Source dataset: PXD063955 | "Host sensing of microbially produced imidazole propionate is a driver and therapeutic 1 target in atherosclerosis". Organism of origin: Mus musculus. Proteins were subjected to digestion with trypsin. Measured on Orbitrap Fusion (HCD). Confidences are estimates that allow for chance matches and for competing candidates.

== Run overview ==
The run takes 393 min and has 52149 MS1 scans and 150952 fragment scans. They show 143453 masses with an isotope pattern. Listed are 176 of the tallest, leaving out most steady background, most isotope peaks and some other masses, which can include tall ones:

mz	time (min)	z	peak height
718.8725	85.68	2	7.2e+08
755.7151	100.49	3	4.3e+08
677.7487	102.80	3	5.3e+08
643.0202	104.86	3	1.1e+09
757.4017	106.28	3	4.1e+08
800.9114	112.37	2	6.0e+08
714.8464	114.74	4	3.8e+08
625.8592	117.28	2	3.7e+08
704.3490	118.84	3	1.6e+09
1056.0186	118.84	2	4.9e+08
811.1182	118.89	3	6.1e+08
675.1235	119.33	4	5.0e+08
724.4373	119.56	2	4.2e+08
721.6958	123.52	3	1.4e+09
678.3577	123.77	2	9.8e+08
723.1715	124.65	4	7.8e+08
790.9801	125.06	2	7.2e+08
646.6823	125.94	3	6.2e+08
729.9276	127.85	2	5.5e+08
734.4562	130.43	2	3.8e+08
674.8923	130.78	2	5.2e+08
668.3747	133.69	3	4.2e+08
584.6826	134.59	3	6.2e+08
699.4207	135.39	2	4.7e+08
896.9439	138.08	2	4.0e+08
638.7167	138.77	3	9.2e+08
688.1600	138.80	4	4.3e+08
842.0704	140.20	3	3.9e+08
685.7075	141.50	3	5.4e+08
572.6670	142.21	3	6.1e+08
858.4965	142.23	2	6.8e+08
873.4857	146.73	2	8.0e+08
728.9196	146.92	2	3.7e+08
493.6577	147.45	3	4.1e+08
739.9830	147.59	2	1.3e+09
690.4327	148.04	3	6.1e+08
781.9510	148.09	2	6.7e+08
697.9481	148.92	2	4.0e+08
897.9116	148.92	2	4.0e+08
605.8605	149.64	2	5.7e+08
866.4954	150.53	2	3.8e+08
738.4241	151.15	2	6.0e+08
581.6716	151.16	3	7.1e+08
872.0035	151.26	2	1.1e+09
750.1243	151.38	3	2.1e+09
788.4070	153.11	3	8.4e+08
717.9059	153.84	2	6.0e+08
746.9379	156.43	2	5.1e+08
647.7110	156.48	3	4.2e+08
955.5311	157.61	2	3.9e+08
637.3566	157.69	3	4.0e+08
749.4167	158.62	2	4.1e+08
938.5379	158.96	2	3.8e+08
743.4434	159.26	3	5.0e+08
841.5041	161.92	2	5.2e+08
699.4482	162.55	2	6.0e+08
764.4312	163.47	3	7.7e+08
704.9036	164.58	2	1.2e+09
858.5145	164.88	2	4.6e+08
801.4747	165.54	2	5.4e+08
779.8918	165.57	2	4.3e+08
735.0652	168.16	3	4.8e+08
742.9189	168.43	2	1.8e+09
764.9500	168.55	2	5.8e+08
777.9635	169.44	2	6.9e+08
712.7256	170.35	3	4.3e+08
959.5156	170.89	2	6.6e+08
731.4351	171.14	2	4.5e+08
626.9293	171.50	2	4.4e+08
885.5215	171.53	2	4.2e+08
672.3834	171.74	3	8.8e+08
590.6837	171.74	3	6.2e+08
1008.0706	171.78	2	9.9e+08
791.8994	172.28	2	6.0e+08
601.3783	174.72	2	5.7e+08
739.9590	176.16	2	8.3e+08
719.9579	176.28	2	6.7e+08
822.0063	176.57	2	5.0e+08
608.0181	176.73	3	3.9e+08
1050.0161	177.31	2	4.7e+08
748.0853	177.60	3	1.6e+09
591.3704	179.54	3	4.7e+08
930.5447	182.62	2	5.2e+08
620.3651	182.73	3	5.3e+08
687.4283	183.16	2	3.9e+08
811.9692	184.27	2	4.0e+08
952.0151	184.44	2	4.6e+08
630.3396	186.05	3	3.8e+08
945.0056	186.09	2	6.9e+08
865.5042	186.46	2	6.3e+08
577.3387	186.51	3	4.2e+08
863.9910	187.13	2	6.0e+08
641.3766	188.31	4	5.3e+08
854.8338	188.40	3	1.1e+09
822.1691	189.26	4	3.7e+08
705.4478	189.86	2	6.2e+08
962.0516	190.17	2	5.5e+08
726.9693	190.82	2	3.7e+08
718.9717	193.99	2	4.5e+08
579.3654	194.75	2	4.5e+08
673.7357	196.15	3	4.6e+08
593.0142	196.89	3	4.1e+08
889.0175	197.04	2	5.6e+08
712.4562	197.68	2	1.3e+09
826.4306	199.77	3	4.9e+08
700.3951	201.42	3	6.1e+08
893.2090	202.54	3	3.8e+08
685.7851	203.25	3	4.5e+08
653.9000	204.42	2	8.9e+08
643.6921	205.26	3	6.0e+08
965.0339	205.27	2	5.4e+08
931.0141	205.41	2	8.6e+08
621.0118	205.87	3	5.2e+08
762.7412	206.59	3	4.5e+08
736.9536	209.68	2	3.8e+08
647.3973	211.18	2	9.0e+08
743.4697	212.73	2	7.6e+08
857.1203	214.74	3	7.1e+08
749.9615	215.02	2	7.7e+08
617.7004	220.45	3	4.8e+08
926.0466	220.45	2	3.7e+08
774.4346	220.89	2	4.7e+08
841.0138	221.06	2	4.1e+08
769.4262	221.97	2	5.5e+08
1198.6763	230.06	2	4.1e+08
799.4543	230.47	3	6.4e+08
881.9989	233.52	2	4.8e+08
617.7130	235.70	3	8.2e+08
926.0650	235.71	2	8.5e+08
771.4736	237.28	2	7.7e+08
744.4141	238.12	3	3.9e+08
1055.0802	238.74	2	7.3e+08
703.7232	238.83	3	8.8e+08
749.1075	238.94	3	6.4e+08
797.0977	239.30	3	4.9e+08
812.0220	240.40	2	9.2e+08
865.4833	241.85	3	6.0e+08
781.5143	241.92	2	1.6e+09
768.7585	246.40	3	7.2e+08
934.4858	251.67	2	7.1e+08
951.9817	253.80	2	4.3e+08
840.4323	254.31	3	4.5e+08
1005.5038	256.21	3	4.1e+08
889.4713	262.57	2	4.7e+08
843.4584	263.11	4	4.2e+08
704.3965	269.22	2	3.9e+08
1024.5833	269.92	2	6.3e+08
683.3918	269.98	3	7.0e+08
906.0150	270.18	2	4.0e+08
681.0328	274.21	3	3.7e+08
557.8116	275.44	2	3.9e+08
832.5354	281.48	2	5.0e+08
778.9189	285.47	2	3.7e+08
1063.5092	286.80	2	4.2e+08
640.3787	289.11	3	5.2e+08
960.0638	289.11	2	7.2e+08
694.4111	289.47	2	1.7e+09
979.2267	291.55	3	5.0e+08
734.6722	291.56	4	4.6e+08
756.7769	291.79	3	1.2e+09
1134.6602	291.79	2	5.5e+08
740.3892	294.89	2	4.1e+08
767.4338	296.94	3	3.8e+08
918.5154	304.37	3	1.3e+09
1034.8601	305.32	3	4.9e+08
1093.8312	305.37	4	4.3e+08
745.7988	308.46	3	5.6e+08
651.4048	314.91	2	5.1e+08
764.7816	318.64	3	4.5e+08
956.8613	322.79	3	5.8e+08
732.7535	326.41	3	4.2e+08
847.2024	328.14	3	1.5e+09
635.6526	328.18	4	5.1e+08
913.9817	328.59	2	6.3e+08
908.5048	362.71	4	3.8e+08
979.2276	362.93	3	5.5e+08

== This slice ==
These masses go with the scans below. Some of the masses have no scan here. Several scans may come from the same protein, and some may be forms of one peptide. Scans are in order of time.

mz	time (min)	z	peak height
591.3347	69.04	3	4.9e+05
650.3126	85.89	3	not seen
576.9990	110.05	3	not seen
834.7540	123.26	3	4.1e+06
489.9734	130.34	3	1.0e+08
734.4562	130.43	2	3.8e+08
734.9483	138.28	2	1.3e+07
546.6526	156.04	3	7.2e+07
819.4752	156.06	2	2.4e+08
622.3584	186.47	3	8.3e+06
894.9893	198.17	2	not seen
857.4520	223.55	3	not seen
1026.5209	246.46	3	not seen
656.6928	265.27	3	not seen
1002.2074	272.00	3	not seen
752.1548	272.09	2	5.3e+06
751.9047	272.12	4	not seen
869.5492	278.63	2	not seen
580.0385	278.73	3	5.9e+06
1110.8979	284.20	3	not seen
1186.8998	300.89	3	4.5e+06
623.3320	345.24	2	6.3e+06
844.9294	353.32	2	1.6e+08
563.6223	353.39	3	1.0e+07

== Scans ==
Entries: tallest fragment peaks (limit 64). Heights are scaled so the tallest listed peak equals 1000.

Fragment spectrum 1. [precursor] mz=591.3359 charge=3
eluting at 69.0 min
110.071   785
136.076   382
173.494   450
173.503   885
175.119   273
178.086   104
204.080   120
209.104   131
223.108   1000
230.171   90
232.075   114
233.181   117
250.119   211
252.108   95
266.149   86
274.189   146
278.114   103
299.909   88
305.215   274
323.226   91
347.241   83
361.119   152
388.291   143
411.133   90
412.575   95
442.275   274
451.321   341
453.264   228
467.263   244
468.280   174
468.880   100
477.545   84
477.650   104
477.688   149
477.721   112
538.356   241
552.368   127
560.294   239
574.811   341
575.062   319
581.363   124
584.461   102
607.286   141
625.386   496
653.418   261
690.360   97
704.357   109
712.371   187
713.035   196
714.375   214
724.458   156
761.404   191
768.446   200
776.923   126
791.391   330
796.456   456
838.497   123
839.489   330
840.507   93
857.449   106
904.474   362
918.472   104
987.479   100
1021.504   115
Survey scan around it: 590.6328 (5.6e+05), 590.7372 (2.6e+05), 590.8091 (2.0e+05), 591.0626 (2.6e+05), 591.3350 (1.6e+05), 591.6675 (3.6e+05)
Fragment ions: y1 at 451.321, y2 at 552.368, y3 at 653.418, y4 at 768.446, y5 at 839.489, b1 at 468.280, b2 at 581.363, b5 at 796.456, b6 2+ at 467.263, b8 2+ at 560.294, imm. H at 110.071, imm. Y at 136.076, tag ion at 305.215
Possible peptides:
#1 [TMTpro]-YIGTGHADTTK[TMTpro]: 0.99

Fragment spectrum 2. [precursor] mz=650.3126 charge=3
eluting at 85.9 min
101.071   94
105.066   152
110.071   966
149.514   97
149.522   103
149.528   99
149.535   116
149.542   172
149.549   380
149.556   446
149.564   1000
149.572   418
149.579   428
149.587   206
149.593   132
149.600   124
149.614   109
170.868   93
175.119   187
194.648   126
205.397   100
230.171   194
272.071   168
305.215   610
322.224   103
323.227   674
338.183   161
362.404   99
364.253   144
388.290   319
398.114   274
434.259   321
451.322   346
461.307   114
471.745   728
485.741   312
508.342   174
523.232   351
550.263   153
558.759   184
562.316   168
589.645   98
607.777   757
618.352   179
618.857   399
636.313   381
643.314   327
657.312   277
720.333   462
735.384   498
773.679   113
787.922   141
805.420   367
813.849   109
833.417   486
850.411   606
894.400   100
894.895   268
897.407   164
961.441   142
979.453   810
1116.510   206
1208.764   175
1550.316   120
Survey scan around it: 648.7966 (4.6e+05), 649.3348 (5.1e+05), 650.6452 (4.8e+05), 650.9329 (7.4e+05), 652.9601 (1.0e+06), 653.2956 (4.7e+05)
Fragment ions: y1 at 175.119, y4 at 523.232, y5 at 636.313, y6 at 735.384, y7 at 850.411, y8 at 979.453, y9 at 1116.510, y9 2+ at 558.759, b4 at 720.333, b5 at 833.417, b6 2+ at 485.741, b7 2+ at 550.263, b8 2+ at 607.777, b9 2+ at 657.312, y8-H2O at 961.441, a5 at 805.420, int. SLH at 338.183, imm. H at 110.071, tag ion at 305.215
Possible peptides:
#1 [TMTpro]-C[Carbamidomethyl]Q[Ammonia-loss]GSLHEDVIC[Carbamidomethyl]TSR: 0.70

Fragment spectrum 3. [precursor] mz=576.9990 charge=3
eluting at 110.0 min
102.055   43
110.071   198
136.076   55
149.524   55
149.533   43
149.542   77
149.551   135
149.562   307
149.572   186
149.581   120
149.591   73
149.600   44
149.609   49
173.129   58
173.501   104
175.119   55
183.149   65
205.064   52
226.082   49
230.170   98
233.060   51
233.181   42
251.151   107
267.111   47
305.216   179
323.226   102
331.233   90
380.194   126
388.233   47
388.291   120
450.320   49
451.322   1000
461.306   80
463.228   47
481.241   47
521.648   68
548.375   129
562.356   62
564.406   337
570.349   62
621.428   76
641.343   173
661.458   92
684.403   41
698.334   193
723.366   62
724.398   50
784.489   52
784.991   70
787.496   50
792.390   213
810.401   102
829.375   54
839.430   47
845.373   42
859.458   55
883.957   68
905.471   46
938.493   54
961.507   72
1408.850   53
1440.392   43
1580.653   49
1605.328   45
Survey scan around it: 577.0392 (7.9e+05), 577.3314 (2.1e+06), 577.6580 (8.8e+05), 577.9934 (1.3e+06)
Fragment ions: y1 at 451.322, y2 at 564.406, b2 at 251.151, b3 at 380.194, b4 at 481.241, b6 at 723.366, b7 at 810.401, b4-H2O at 463.228, b7-H2O at 792.390, b8-H2O at 905.471, imm. E at 102.055, imm. H at 110.071, tag ion at 305.216
Possible peptides:
#1 IHETIESINQLK[TMTpro]: 0.99

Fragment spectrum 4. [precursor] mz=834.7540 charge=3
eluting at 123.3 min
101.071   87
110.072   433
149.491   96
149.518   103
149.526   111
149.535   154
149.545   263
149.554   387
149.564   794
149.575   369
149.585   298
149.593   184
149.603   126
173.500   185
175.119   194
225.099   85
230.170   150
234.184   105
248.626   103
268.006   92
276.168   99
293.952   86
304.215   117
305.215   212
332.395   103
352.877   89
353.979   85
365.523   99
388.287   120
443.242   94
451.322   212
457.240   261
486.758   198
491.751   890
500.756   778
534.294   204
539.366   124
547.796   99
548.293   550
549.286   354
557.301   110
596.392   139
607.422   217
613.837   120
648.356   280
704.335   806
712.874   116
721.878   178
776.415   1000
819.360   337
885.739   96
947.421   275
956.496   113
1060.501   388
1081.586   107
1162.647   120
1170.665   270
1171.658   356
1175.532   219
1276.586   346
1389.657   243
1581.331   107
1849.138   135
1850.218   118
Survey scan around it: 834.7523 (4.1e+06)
Fragment ions: y1 at 175.119, y2 at 276.168, y6 at 704.335, y7 at 819.360, y8 at 947.421, y9 at 1060.501, y10 at 1175.532, y11 at 1276.586, y12 at 1389.657, b2 at 549.286, b3 at 648.356, b4 at 776.415, b5 2+ at 457.240, b6 2+ at 500.756, b7 2+ at 557.301, b8 2+ at 613.837, b10 2+ at 721.878, b6-H2O 2+ at 491.751, b7-H2O 2+ at 548.293, b10-H2O 2+ at 712.874, int. HS at 225.099, imm. Q at 101.071, imm. H at 110.072, tag ion at 305.215
Possible peptides:
#1 [TMTpro]-EDVQHSIITDLQN[Deamidated]GNEQTR: 0.99

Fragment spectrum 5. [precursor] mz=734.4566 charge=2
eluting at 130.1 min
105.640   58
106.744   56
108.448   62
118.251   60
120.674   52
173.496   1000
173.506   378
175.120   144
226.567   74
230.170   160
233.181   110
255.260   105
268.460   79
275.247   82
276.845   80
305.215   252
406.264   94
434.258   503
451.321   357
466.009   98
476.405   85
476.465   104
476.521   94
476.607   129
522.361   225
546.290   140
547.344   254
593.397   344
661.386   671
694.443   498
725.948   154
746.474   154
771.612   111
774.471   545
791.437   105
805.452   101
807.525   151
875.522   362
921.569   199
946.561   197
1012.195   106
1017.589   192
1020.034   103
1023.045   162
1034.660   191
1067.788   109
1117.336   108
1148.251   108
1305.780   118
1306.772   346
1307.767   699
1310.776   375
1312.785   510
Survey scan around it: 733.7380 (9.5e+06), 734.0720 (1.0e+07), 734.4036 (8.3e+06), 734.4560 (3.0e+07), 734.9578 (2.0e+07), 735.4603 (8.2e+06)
Fragment ions: y1 at 451.321, y2 at 522.361, y3 at 593.397, y4 at 694.443, y5 at 807.525, y6 at 921.569, y7 at 1034.660, b1 at 434.258, b2 at 547.344, b3 at 661.386, b4 at 774.471, b5 at 875.522, b6 at 946.561, b7 at 1017.589, a1 at 406.264, a4 at 746.474, precursor-NH3 2+ at 725.948, tag ion at 305.215
Possible peptides:
#1 [TMTpro]-ELNITAAK[TMTpro]: 0.99

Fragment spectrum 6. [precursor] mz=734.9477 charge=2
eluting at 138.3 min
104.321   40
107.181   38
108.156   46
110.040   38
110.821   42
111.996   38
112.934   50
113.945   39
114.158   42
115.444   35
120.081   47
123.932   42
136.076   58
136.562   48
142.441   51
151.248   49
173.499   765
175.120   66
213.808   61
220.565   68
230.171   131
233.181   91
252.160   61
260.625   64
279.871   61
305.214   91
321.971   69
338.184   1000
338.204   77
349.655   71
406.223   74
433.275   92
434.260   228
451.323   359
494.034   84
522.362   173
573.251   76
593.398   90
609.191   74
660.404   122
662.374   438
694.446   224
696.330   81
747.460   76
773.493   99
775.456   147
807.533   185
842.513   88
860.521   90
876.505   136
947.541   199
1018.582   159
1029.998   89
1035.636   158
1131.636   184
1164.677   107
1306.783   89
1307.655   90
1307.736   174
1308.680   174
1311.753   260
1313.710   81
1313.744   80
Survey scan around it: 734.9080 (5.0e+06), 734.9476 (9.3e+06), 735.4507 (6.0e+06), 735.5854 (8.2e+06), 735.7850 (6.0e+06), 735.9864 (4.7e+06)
Compared with scan 5, the neutral mass is about 0.98 Da heavier. Shared peaks include scan 5's b1, y1, y2, y3, y4 and y5. Shifted by that mass: scan 5's b3 to 662.374, b4 to 775.456, b5 to 876.505, b6 to 947.541, b7 to 1018.582.
Fragment ions: y1 at 451.323, y2 at 522.362, y3 at 593.398, y4 at 694.446, y5 at 807.533, y7 at 1035.636, b1 at 434.260, b3 at 662.374, b4 at 775.456, b5 at 876.505, b6 at 947.541, b7 at 1018.582, a4 at 747.460, tag ion at 305.214
Possible peptides:
#1 [TMTpro]-ELN[Deamidated]ITAAK[TMTpro]: 0.98

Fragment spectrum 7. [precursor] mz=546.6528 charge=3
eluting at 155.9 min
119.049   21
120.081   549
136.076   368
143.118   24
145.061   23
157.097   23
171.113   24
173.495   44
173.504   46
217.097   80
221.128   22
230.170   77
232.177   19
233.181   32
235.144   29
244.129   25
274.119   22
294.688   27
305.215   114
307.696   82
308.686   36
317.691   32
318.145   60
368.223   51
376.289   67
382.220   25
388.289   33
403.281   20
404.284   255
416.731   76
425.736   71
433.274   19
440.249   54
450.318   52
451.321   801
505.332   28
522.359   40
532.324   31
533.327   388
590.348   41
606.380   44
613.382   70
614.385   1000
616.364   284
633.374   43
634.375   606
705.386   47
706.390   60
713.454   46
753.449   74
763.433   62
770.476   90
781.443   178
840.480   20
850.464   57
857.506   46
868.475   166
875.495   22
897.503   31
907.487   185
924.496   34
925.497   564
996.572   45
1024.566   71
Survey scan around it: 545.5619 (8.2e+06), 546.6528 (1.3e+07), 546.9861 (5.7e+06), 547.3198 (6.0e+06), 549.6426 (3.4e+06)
Fragment ions: y1 at 451.321, y2 at 614.385, y2 2+ at 307.696, y3 at 713.454, y4 at 770.476, y5 at 857.506, b1 at 404.284, b2 at 533.327, b3 at 634.375, b4 at 781.443, b5 at 868.475, b6 at 925.497, b7 at 1024.566, y4-NH3 at 753.449, y5-NH3 at 840.480, b3-H2O at 616.364, b4-H2O at 763.433, b5-H2O at 850.464, b6-H2O at 907.487, a1 at 376.289, a2 at 505.332, a3 at 606.380, a6 at 897.503, a7 at 996.572, int. SG at 145.061, int. GV at 157.097, int. SGV at 244.129, imm. F at 120.081, imm. Y at 136.076, tag ion at 305.215
Possible peptides:
#1 [TMTpro]-VETFSGVYK[TMTpro]: 0.99

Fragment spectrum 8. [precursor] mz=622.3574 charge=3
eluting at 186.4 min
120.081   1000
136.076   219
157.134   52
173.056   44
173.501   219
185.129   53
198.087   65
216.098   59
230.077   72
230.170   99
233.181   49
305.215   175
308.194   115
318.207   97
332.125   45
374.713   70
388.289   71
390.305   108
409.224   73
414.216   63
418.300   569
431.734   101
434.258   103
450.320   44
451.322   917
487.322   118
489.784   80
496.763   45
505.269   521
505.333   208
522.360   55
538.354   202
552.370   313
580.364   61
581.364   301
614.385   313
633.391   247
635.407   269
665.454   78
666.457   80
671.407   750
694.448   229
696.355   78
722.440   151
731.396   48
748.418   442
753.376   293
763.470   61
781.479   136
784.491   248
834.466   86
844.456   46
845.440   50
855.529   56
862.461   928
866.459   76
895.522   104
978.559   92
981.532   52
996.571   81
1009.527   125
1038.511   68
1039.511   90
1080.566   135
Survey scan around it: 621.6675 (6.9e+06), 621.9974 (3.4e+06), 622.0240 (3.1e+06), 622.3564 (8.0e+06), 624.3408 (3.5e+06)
Fragment ions: y1 at 451.322, y2 at 538.354, y3 at 635.407, y3 2+ at 318.207, y4 at 722.440, b1 at 418.300, b2 at 581.364, b3 at 694.448, b4 at 781.479, b5 at 895.522, b6 at 996.571, b4-H2O at 763.470, b6-H2O at 978.559, a1 at 390.305, a3 at 666.457, imm. F at 120.081, imm. Y at 136.076, tag ion at 305.215
Possible peptides:
#1 [TMTpro]-IYISNTFSPSK[TMTpro]: 0.90

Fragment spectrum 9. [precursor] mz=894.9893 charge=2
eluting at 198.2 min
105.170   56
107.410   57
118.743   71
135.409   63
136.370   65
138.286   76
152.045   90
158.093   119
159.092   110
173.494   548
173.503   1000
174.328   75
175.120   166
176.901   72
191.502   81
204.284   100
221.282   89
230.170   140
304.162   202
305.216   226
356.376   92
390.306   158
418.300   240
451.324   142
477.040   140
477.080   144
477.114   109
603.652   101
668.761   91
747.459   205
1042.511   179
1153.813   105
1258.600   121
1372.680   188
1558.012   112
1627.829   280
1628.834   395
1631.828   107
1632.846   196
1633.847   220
Fragment ions: y1 at 175.120, y2 at 304.162, y9 at 1042.511, y11 at 1258.600, b1 at 418.300, b4 at 747.459, y1-NH3 at 158.093, a1 at 390.306, tag ion at 305.216
Possible peptides:
#1 [TMTpro]-IITDVIGNPEEER: 0.85

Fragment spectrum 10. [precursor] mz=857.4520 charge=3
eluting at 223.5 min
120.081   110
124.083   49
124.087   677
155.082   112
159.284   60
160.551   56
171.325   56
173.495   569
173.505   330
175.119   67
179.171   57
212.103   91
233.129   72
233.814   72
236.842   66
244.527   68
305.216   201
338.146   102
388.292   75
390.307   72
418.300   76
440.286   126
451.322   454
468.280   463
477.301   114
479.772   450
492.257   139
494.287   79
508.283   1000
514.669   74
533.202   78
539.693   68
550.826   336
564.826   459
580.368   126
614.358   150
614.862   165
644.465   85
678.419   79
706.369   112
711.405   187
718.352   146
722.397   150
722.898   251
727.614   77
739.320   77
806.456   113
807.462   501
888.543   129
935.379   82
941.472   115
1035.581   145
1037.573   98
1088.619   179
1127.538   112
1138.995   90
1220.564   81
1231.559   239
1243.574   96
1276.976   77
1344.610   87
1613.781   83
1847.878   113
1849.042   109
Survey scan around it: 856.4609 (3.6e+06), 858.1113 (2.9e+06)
Fragment ions: -
Possible peptides: none found
Several fragments fit a peptide of similar m/z: [TMTpro]-ILLEDEAPGVPGETEPEPGYR, 3+, precursor 858.11. Ions: y1 at 175.119, y4 at 492.257, b3 at 644.465, y6 at 718.352, b7 at 1088.619, y11 at 1231.559

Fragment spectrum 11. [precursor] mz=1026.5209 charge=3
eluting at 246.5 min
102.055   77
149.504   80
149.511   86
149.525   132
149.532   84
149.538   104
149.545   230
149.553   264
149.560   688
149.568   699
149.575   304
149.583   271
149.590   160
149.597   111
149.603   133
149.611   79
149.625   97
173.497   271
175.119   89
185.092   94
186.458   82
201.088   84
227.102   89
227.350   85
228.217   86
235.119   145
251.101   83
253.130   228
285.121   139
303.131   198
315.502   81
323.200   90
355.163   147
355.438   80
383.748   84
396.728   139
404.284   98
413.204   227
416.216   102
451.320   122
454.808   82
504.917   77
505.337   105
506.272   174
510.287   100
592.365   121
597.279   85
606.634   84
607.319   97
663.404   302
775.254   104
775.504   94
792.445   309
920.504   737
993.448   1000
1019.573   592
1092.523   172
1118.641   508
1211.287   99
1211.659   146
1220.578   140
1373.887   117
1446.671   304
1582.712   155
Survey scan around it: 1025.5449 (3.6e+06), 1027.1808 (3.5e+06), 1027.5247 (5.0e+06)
Fragment ions: y1 at 175.119, y4 at 506.272, y5 at 607.319, y8 at 993.448, y9 at 1092.523, y11 at 1220.578, y13 at 1446.671, b1 at 404.284, b2 at 505.337, b3 at 592.365, b4 at 663.404, b5 at 792.445, b6 at 920.504, b7 at 1019.573, b8 at 1118.641, int. PEGA at 355.163, int. PSLD at 413.204, imm. E at 102.055
Possible peptides:
#1 [TMTpro]-VTSAEQVVPSLDTPEGAVPC[Carbamidomethyl]ETPSFR: 0.99

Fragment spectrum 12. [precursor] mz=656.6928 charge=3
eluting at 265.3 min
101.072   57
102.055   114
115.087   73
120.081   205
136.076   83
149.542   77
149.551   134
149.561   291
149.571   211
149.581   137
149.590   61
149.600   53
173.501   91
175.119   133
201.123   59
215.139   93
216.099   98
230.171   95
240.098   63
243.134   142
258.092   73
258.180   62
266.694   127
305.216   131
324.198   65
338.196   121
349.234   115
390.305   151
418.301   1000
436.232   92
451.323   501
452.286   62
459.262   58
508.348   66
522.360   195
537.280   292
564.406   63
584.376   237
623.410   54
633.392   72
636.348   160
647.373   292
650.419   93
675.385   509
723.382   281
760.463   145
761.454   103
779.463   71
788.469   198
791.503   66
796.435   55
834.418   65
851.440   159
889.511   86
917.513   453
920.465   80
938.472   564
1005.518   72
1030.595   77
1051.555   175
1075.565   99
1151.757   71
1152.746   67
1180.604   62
Fragment ions: y1 at 175.119, y4 at 436.232, y5 at 537.280, y6 at 636.348, y7 at 723.382, y8 at 851.440, y9 at 938.472, y10 at 1051.555, y11 at 1180.604, b1 at 418.301, b3 at 675.385, b4 at 788.469, b5 at 917.513, b6 at 1030.595, y8-NH3 at 834.418, y9-H2O at 920.465, a1 at 390.305, a5 at 889.511, int. IS at 201.123, int. LE-CO at 215.139, int. SQ at 216.099, int. LE at 243.134, int. PC[Carbamidomethyl] at 258.092, imm. Q at 101.072, imm. E at 102.055, imm. F at 120.081, tag ion at 305.216
Possible peptides:
#1 [TMTpro]-LPC[Carbamidomethyl]LEISQSVTGFGR: 0.99

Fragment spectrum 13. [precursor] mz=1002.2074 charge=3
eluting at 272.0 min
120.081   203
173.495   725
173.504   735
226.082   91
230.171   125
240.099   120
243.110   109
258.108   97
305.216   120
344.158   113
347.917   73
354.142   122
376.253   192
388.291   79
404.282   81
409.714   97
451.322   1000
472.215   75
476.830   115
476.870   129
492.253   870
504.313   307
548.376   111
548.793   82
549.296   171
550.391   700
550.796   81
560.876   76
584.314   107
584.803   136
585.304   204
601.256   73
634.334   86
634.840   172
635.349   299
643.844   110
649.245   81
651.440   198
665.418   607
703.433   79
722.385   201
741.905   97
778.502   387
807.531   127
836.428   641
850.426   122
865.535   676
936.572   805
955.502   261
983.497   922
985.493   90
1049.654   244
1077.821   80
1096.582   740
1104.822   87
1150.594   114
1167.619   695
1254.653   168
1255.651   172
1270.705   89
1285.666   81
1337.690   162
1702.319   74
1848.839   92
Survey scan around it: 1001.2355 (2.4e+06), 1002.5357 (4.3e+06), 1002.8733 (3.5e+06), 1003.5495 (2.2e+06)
Fragment ions: y1 at 451.322, y2 at 550.391, y3 at 665.418, y4 at 778.502, y5 at 865.535, y6 at 936.572, y7 at 1049.654, b1 at 376.253, b2 at 504.313, b3 at 635.349, b4 at 722.385, b5 at 836.428, b6 at 983.497, b7 at 1096.582, b8 at 1167.619, b9 at 1254.653, b8-NH3 at 1150.594, b10-H2O at 1337.690, a6 at 955.502, int. QE-H2O at 240.099, int. NQ at 243.110, int. QE at 258.108, int. TNQ at 344.158, int. TNQQ at 472.215, imm. F at 120.081, tag ion at 305.216, b9 isotope at 1255.651
Possible peptides:
#1 [TMTpro]-AQMSNFLASTTNQQEIASLDVK[TMTpro]: 0.99

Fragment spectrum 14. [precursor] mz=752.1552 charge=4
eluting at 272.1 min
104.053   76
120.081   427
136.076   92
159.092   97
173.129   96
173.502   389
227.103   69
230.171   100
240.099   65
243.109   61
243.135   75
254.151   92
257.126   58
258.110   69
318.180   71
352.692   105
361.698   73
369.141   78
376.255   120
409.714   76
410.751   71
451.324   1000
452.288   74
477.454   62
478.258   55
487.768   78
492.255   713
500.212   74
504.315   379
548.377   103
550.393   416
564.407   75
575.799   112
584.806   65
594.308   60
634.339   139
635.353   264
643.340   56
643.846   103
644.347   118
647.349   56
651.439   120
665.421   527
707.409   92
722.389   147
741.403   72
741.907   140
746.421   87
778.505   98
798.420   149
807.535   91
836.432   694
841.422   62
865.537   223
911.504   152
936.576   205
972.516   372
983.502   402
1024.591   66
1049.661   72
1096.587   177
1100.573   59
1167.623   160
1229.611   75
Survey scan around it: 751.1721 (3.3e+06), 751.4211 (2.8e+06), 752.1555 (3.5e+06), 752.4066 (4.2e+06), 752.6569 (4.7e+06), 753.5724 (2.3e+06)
Fragment ions: y1 at 451.324, y2 at 550.393, y3 at 665.421, y4 at 778.505, y5 at 865.537, y6 at 936.576, y7 at 1049.661, b1 at 376.255, b2 at 504.315, b3 at 635.353, b4 at 722.389, b5 at 836.432, b6 at 983.502, b7 at 1096.587, b8 at 1167.623, int. QE-H2O at 240.099, int. NQ at 243.109, int. EI at 243.135, int. QQ at 257.126, int. QE at 258.110, int. NQQE at 500.212, imm. M at 104.053, imm. F at 120.081
Possible peptides:
#1 [TMTpro]-AQMSNFLASTTNQQEIASLDVK[TMTpro] at M+1: 0.95

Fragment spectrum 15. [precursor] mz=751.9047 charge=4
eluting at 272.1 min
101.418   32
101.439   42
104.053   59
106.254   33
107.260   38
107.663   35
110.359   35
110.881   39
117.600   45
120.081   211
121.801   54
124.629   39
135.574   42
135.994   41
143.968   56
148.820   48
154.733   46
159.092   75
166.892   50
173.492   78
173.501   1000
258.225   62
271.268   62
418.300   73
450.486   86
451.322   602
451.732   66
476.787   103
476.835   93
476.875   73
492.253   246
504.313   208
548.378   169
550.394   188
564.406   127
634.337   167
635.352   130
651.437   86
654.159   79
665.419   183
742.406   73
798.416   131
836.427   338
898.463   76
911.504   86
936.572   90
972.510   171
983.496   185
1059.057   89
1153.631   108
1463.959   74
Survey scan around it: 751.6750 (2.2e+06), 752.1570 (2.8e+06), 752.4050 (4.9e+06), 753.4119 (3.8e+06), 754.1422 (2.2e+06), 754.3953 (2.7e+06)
Same neutral mass as scan 13, in a different charge state and at about the same time. The peaks in common include scan 13's b2, b3, b5, b6, y1, y2, y3 and y6.
Fragment ions: y1 at 451.322, y2 at 550.394, y3 at 665.419, y6 at 936.572, b2 at 504.313, b3 at 635.352, b5 at 836.427, b6 at 983.496, imm. M at 104.053, imm. F at 120.081
Possible peptides:
#1 [TMTpro]-AQMSNFLASTTNQQEIASLDVK[TMTpro]: 0.90

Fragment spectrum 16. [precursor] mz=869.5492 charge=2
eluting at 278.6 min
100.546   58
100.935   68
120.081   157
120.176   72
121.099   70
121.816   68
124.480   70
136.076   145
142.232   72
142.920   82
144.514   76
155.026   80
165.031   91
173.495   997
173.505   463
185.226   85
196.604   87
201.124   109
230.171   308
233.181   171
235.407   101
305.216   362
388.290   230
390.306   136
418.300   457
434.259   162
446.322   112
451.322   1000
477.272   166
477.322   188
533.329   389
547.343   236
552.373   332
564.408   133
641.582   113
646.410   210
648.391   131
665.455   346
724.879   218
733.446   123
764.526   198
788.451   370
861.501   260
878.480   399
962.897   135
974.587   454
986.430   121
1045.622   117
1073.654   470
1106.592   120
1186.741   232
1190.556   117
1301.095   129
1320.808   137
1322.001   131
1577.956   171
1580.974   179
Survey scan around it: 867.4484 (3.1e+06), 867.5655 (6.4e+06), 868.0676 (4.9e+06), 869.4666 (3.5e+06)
Fragment ions: y1 at 451.322, y2 at 552.373, y3 at 665.455, y4 at 764.526, y9 at 1320.808, b1 at 418.300, b2 at 533.329, b3 at 646.410, b4 at 733.446, b5 at 861.501, b6 at 974.587, b7 at 1073.654, b8 at 1186.741, a1 at 390.306, tag ion at 305.216
Possible peptides:
#1 [TMTpro]-IDISQLVITK[TMTpro]: 0.99

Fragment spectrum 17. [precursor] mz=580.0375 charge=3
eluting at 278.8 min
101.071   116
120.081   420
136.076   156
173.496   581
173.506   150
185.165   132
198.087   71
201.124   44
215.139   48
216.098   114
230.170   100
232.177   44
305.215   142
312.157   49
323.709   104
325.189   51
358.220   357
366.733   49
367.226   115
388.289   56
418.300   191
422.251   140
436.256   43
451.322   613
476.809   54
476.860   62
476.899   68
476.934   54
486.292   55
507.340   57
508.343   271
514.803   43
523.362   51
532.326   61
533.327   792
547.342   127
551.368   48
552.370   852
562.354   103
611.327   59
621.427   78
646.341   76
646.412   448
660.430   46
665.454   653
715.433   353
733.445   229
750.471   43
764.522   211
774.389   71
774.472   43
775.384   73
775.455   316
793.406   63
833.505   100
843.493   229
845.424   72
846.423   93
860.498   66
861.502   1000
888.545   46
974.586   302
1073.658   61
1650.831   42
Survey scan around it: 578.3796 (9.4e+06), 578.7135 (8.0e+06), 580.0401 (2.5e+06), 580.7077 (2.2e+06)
The same neutral mass as scan 16, in a different charge state and at about the same time. Shared peaks include scan 16's b4, b5, b6, b7, y1, y2, y3 and y4.
Fragment ions: y1 at 451.322, y2 at 552.370, y3 at 665.454, y4 at 764.522, b1 at 418.300, b2 at 533.327, b3 at 646.412, b4 at 733.445, b5 at 861.502, b6 at 974.586, b7 at 1073.658, b4-H2O at 715.433, b5-H2O at 843.493, a5 at 833.505, int. SQ-H2O at 198.087, int. IS at 201.124, int. IT at 215.139, int. SQ at 216.098, imm. Q at 101.071, tag ion at 305.215
Possible peptides:
#1 [TMTpro]-IDISQLVITK[TMTpro]: 0.99

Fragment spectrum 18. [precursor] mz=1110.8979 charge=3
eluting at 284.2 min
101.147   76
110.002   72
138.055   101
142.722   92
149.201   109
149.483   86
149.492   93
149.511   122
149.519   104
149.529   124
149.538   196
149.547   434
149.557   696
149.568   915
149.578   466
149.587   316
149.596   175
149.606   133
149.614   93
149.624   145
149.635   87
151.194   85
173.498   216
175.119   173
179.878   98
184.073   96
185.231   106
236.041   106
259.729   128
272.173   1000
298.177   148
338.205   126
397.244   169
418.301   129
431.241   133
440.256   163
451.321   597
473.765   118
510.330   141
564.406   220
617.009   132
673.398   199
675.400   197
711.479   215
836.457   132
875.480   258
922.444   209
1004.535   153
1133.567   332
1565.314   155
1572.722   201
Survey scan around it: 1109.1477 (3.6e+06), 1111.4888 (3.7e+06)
Fragment ions: y1 at 175.119, y2 at 272.173, y18 2+ at 922.444, b1 at 418.301, b3 at 675.400, b5 at 875.480, b6 at 1004.535, b7 at 1133.567
Possible peptides:
#1 [TMTpro]-LQEAEEELQLPPEGTVGGQFSTADIDPR: 0.90

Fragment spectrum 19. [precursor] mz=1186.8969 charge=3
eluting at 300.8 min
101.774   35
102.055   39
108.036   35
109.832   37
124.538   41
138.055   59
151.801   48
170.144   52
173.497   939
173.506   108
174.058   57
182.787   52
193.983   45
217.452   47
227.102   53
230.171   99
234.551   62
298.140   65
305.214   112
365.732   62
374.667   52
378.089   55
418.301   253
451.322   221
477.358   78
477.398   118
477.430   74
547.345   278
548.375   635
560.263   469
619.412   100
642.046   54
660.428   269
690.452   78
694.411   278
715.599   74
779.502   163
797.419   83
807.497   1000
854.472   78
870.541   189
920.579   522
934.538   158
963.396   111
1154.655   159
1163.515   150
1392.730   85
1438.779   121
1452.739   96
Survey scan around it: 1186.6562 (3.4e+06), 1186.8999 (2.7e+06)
Fragment ions: y4 at 560.263, y9 at 963.396, y11 at 1163.515, b1 at 418.301, b2 at 547.345, b3 at 694.411, b4 at 807.497, b11 at 1392.730, a4 at 779.502, int. PEA at 298.140, imm. E at 102.055, tag ion at 305.214
Possible peptides:
#1 [TMTpro]-LEFLPESASGGPEAADFSDGLSLGSSGDPQC[Carbamidomethyl]R at M+1: 0.90

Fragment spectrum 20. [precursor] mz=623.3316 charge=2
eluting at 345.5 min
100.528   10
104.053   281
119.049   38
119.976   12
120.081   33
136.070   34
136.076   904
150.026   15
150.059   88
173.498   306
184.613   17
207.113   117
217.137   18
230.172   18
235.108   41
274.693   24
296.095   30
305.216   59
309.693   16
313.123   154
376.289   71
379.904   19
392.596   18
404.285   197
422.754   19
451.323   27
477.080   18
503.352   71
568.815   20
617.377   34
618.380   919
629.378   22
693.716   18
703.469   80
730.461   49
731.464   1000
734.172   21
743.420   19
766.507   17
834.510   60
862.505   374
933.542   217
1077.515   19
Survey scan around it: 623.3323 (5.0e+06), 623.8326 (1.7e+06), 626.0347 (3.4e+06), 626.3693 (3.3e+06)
Fragment ions: -
Possible peptides: unidentified

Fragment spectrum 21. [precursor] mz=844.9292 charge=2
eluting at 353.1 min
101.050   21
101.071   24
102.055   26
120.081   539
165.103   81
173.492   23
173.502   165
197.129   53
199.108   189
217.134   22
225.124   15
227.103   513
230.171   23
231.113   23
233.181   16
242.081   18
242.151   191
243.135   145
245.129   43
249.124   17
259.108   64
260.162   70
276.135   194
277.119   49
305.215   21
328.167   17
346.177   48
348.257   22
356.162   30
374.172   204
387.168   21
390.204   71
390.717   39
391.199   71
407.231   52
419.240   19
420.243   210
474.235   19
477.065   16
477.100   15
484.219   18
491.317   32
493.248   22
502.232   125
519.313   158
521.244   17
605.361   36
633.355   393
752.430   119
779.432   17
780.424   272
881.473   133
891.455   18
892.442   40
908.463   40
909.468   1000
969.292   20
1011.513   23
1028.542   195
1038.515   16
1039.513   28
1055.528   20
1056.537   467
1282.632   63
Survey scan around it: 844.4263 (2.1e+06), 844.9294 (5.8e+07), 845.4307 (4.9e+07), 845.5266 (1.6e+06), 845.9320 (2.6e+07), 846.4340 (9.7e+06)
Fragment ions: y2 at 260.162, y3 at 407.231, b1 at 420.243, b2 at 519.313, b3 at 633.355, b4 at 780.424, b5 at 909.468, b6 at 1056.537, b8 at 1282.632, y2-H2O at 242.151, y2-NH3 at 243.135, y3-NH3 at 390.204, b5-H2O at 891.455, b5-NH3 at 892.442, b6-NH3 at 1039.513, a2 at 491.317, a3 at 605.361, a4 at 752.430, a5 at 881.473, a6 at 1028.542, int. PE-CO at 199.108, int. FP-CO at 217.134, int. PE at 227.103, int. FP at 245.129, int. FE-CO at 249.124, int. FE-H2O at 259.108, int. FQ at 276.135, int. FE at 277.119, int. EFP-H2O at 356.162, int. EFP at 374.172, int. PEFQ at 502.232, int. FEFP at 521.244, imm. Q at 101.071, imm. E at 102.055, imm. F at 120.081, tag ion at 305.215
Possible peptides:
#1 [TMTpro]-DVNFEFPEFQL: 0.99

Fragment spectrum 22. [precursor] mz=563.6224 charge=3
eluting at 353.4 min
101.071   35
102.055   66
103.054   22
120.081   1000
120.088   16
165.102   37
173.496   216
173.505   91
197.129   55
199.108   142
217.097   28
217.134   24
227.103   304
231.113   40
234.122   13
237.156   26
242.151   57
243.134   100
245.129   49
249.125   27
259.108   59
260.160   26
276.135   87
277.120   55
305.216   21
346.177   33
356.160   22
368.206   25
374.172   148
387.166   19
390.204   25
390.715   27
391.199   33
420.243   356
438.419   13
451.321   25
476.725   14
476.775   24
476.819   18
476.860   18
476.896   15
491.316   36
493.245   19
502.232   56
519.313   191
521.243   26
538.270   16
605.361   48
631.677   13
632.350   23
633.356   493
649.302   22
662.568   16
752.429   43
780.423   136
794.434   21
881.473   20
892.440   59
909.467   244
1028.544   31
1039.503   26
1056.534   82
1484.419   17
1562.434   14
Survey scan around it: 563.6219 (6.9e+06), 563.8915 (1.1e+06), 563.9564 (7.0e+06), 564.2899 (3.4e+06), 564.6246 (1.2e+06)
Same neutral mass as scan 21, in a different charge state and at about the same time. Shared peaks include that scan's b1, b2, b3, b4, b5, b6 and y2.
Fragment ions: y2 at 260.160, b1 at 420.243, b2 at 519.313, b3 at 633.356, b4 at 780.423, b5 at 909.467, b6 at 1056.534, y2-H2O at 242.151, y2-NH3 at 243.134, y3-NH3 at 390.204, b5-NH3 at 892.440, b6-NH3 at 1039.503, a2 at 491.316, a3 at 605.361, a4 at 752.429, a5 at 881.473, a6 at 1028.544, int. PE-CO at 199.108, int. FP-CO at 217.134, int. PE at 227.103, int. FP at 245.129, int. FE-CO at 249.125, int. FE-H2O at 259.108, int. FQ at 276.135, int. FE at 277.120, int. EFP-H2O at 356.160, int. EFP at 374.172, int. PEFQ at 502.232, int. FEFP at 521.243, imm. Q at 101.071, imm. E at 102.055, imm. F at 120.081, tag ion at 305.216
Possible peptides:
#1 [TMTpro]-DVNFEFPEFQL: 0.99

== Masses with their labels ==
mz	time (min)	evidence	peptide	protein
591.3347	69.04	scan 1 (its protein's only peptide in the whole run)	[TMTpro]-YIGTGHADTTK[TMTpro]	Sf3b5 (rests on one peptide)
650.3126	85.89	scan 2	[TMTpro]-C[Carbamidomethyl]Q[Ammonia-loss]GSLHEDVIC[Carbamidomethyl]TSR (uncertain)	Pold1, if the peptide is right
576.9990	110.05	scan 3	IHETIESINQLK[TMTpro]	Smarcd2 (or a close relative)
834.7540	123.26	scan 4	[TMTpro]-EDVQHSIITDLQN[Deamidated]GNEQTR	Pold1
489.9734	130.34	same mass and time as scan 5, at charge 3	[TMTpro]-ELNITAAK[TMTpro]	Rps7
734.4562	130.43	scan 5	[TMTpro]-ELNITAAK[TMTpro]	Rps7
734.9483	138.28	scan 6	[TMTpro]-ELN[Deamidated]ITAAK[TMTpro]	Rps7
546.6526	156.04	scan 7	[TMTpro]-VETFSGVYK[TMTpro]	Rps7
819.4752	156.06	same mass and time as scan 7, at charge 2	[TMTpro]-VETFSGVYK[TMTpro]	Rps7
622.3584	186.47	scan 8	[TMTpro]-IYISNTFSPSK[TMTpro]	Smarcd2
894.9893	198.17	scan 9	[TMTpro]-IITDVIGNPEEER	Smarcd2
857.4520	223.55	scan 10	unassigned	-
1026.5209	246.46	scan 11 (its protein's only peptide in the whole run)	[TMTpro]-VTSAEQVVPSLDTPEGAVPC[Carbamidomethyl]ETPSFR	Rpap1 (rests on one peptide)
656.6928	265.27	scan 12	[TMTpro]-LPC[Carbamidomethyl]LEISQSVTGFGR	Pold1
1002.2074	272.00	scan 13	[TMTpro]-AQMSNFLASTTNQQEIASLDVK[TMTpro]	Smarcd2
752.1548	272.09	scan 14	[TMTpro]-AQMSNFLASTTNQQEIASLDVK[TMTpro] at M+1	Smarcd2
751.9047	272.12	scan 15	[TMTpro]-AQMSNFLASTTNQQEIASLDVK[TMTpro]	Smarcd2
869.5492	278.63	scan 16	[TMTpro]-IDISQLVITK[TMTpro]	Pold1
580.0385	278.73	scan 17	[TMTpro]-IDISQLVITK[TMTpro]	Pold1
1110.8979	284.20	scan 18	[TMTpro]-LQEAEEELQLPPEGTVGGQFSTADIDPR	Pold1
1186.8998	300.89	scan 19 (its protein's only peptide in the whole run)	[TMTpro]-LEFLPESASGGPEAADFSDGLSLGSSGDPQC[Carbamidomethyl]R at M+1	Rpap1 (rests on one peptide)
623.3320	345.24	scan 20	unassigned	-
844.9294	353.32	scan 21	[TMTpro]-DVNFEFPEFQL	Rps7
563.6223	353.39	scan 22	[TMTpro]-DVNFEFPEFQL	Rps7

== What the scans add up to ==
- Scans 3, 8, 9, 13, 14 and 15: 4 peptides of SWI/SNF-related matrix-associated actin-dependent regulator of chromatin subfamily D member 2 (Smarcd2, Q99JR8). These scans cover residues 196-206, 418-451 and 481-493 of its 531 residues. 1 of the peptides could also come from a close relative.
- Scans 4, 12, 16, 17 and 18: 4 peptides of DNA polymerase delta catalytic subunit (Pold1, P52431). These scans cover residues 49-76, 485-503, 709-723 and 874-883 of its 1105 residues. Scan 2 may belong here too.
- Scans 5, 6, 7, 21 and 22: 3 peptides of Small ribosomal subunit protein eS7 (Rps7, P62082). These scans cover residues 42-49, 170-178 and 184-194 of its 194 residues.
- Scans 11 and 19: 2 peptides of RNA polymerase II-associated protein 1 (Rpap1, Q80TE0). These scans cover residues 166-191 and 1025-1056 of its 1409 residues.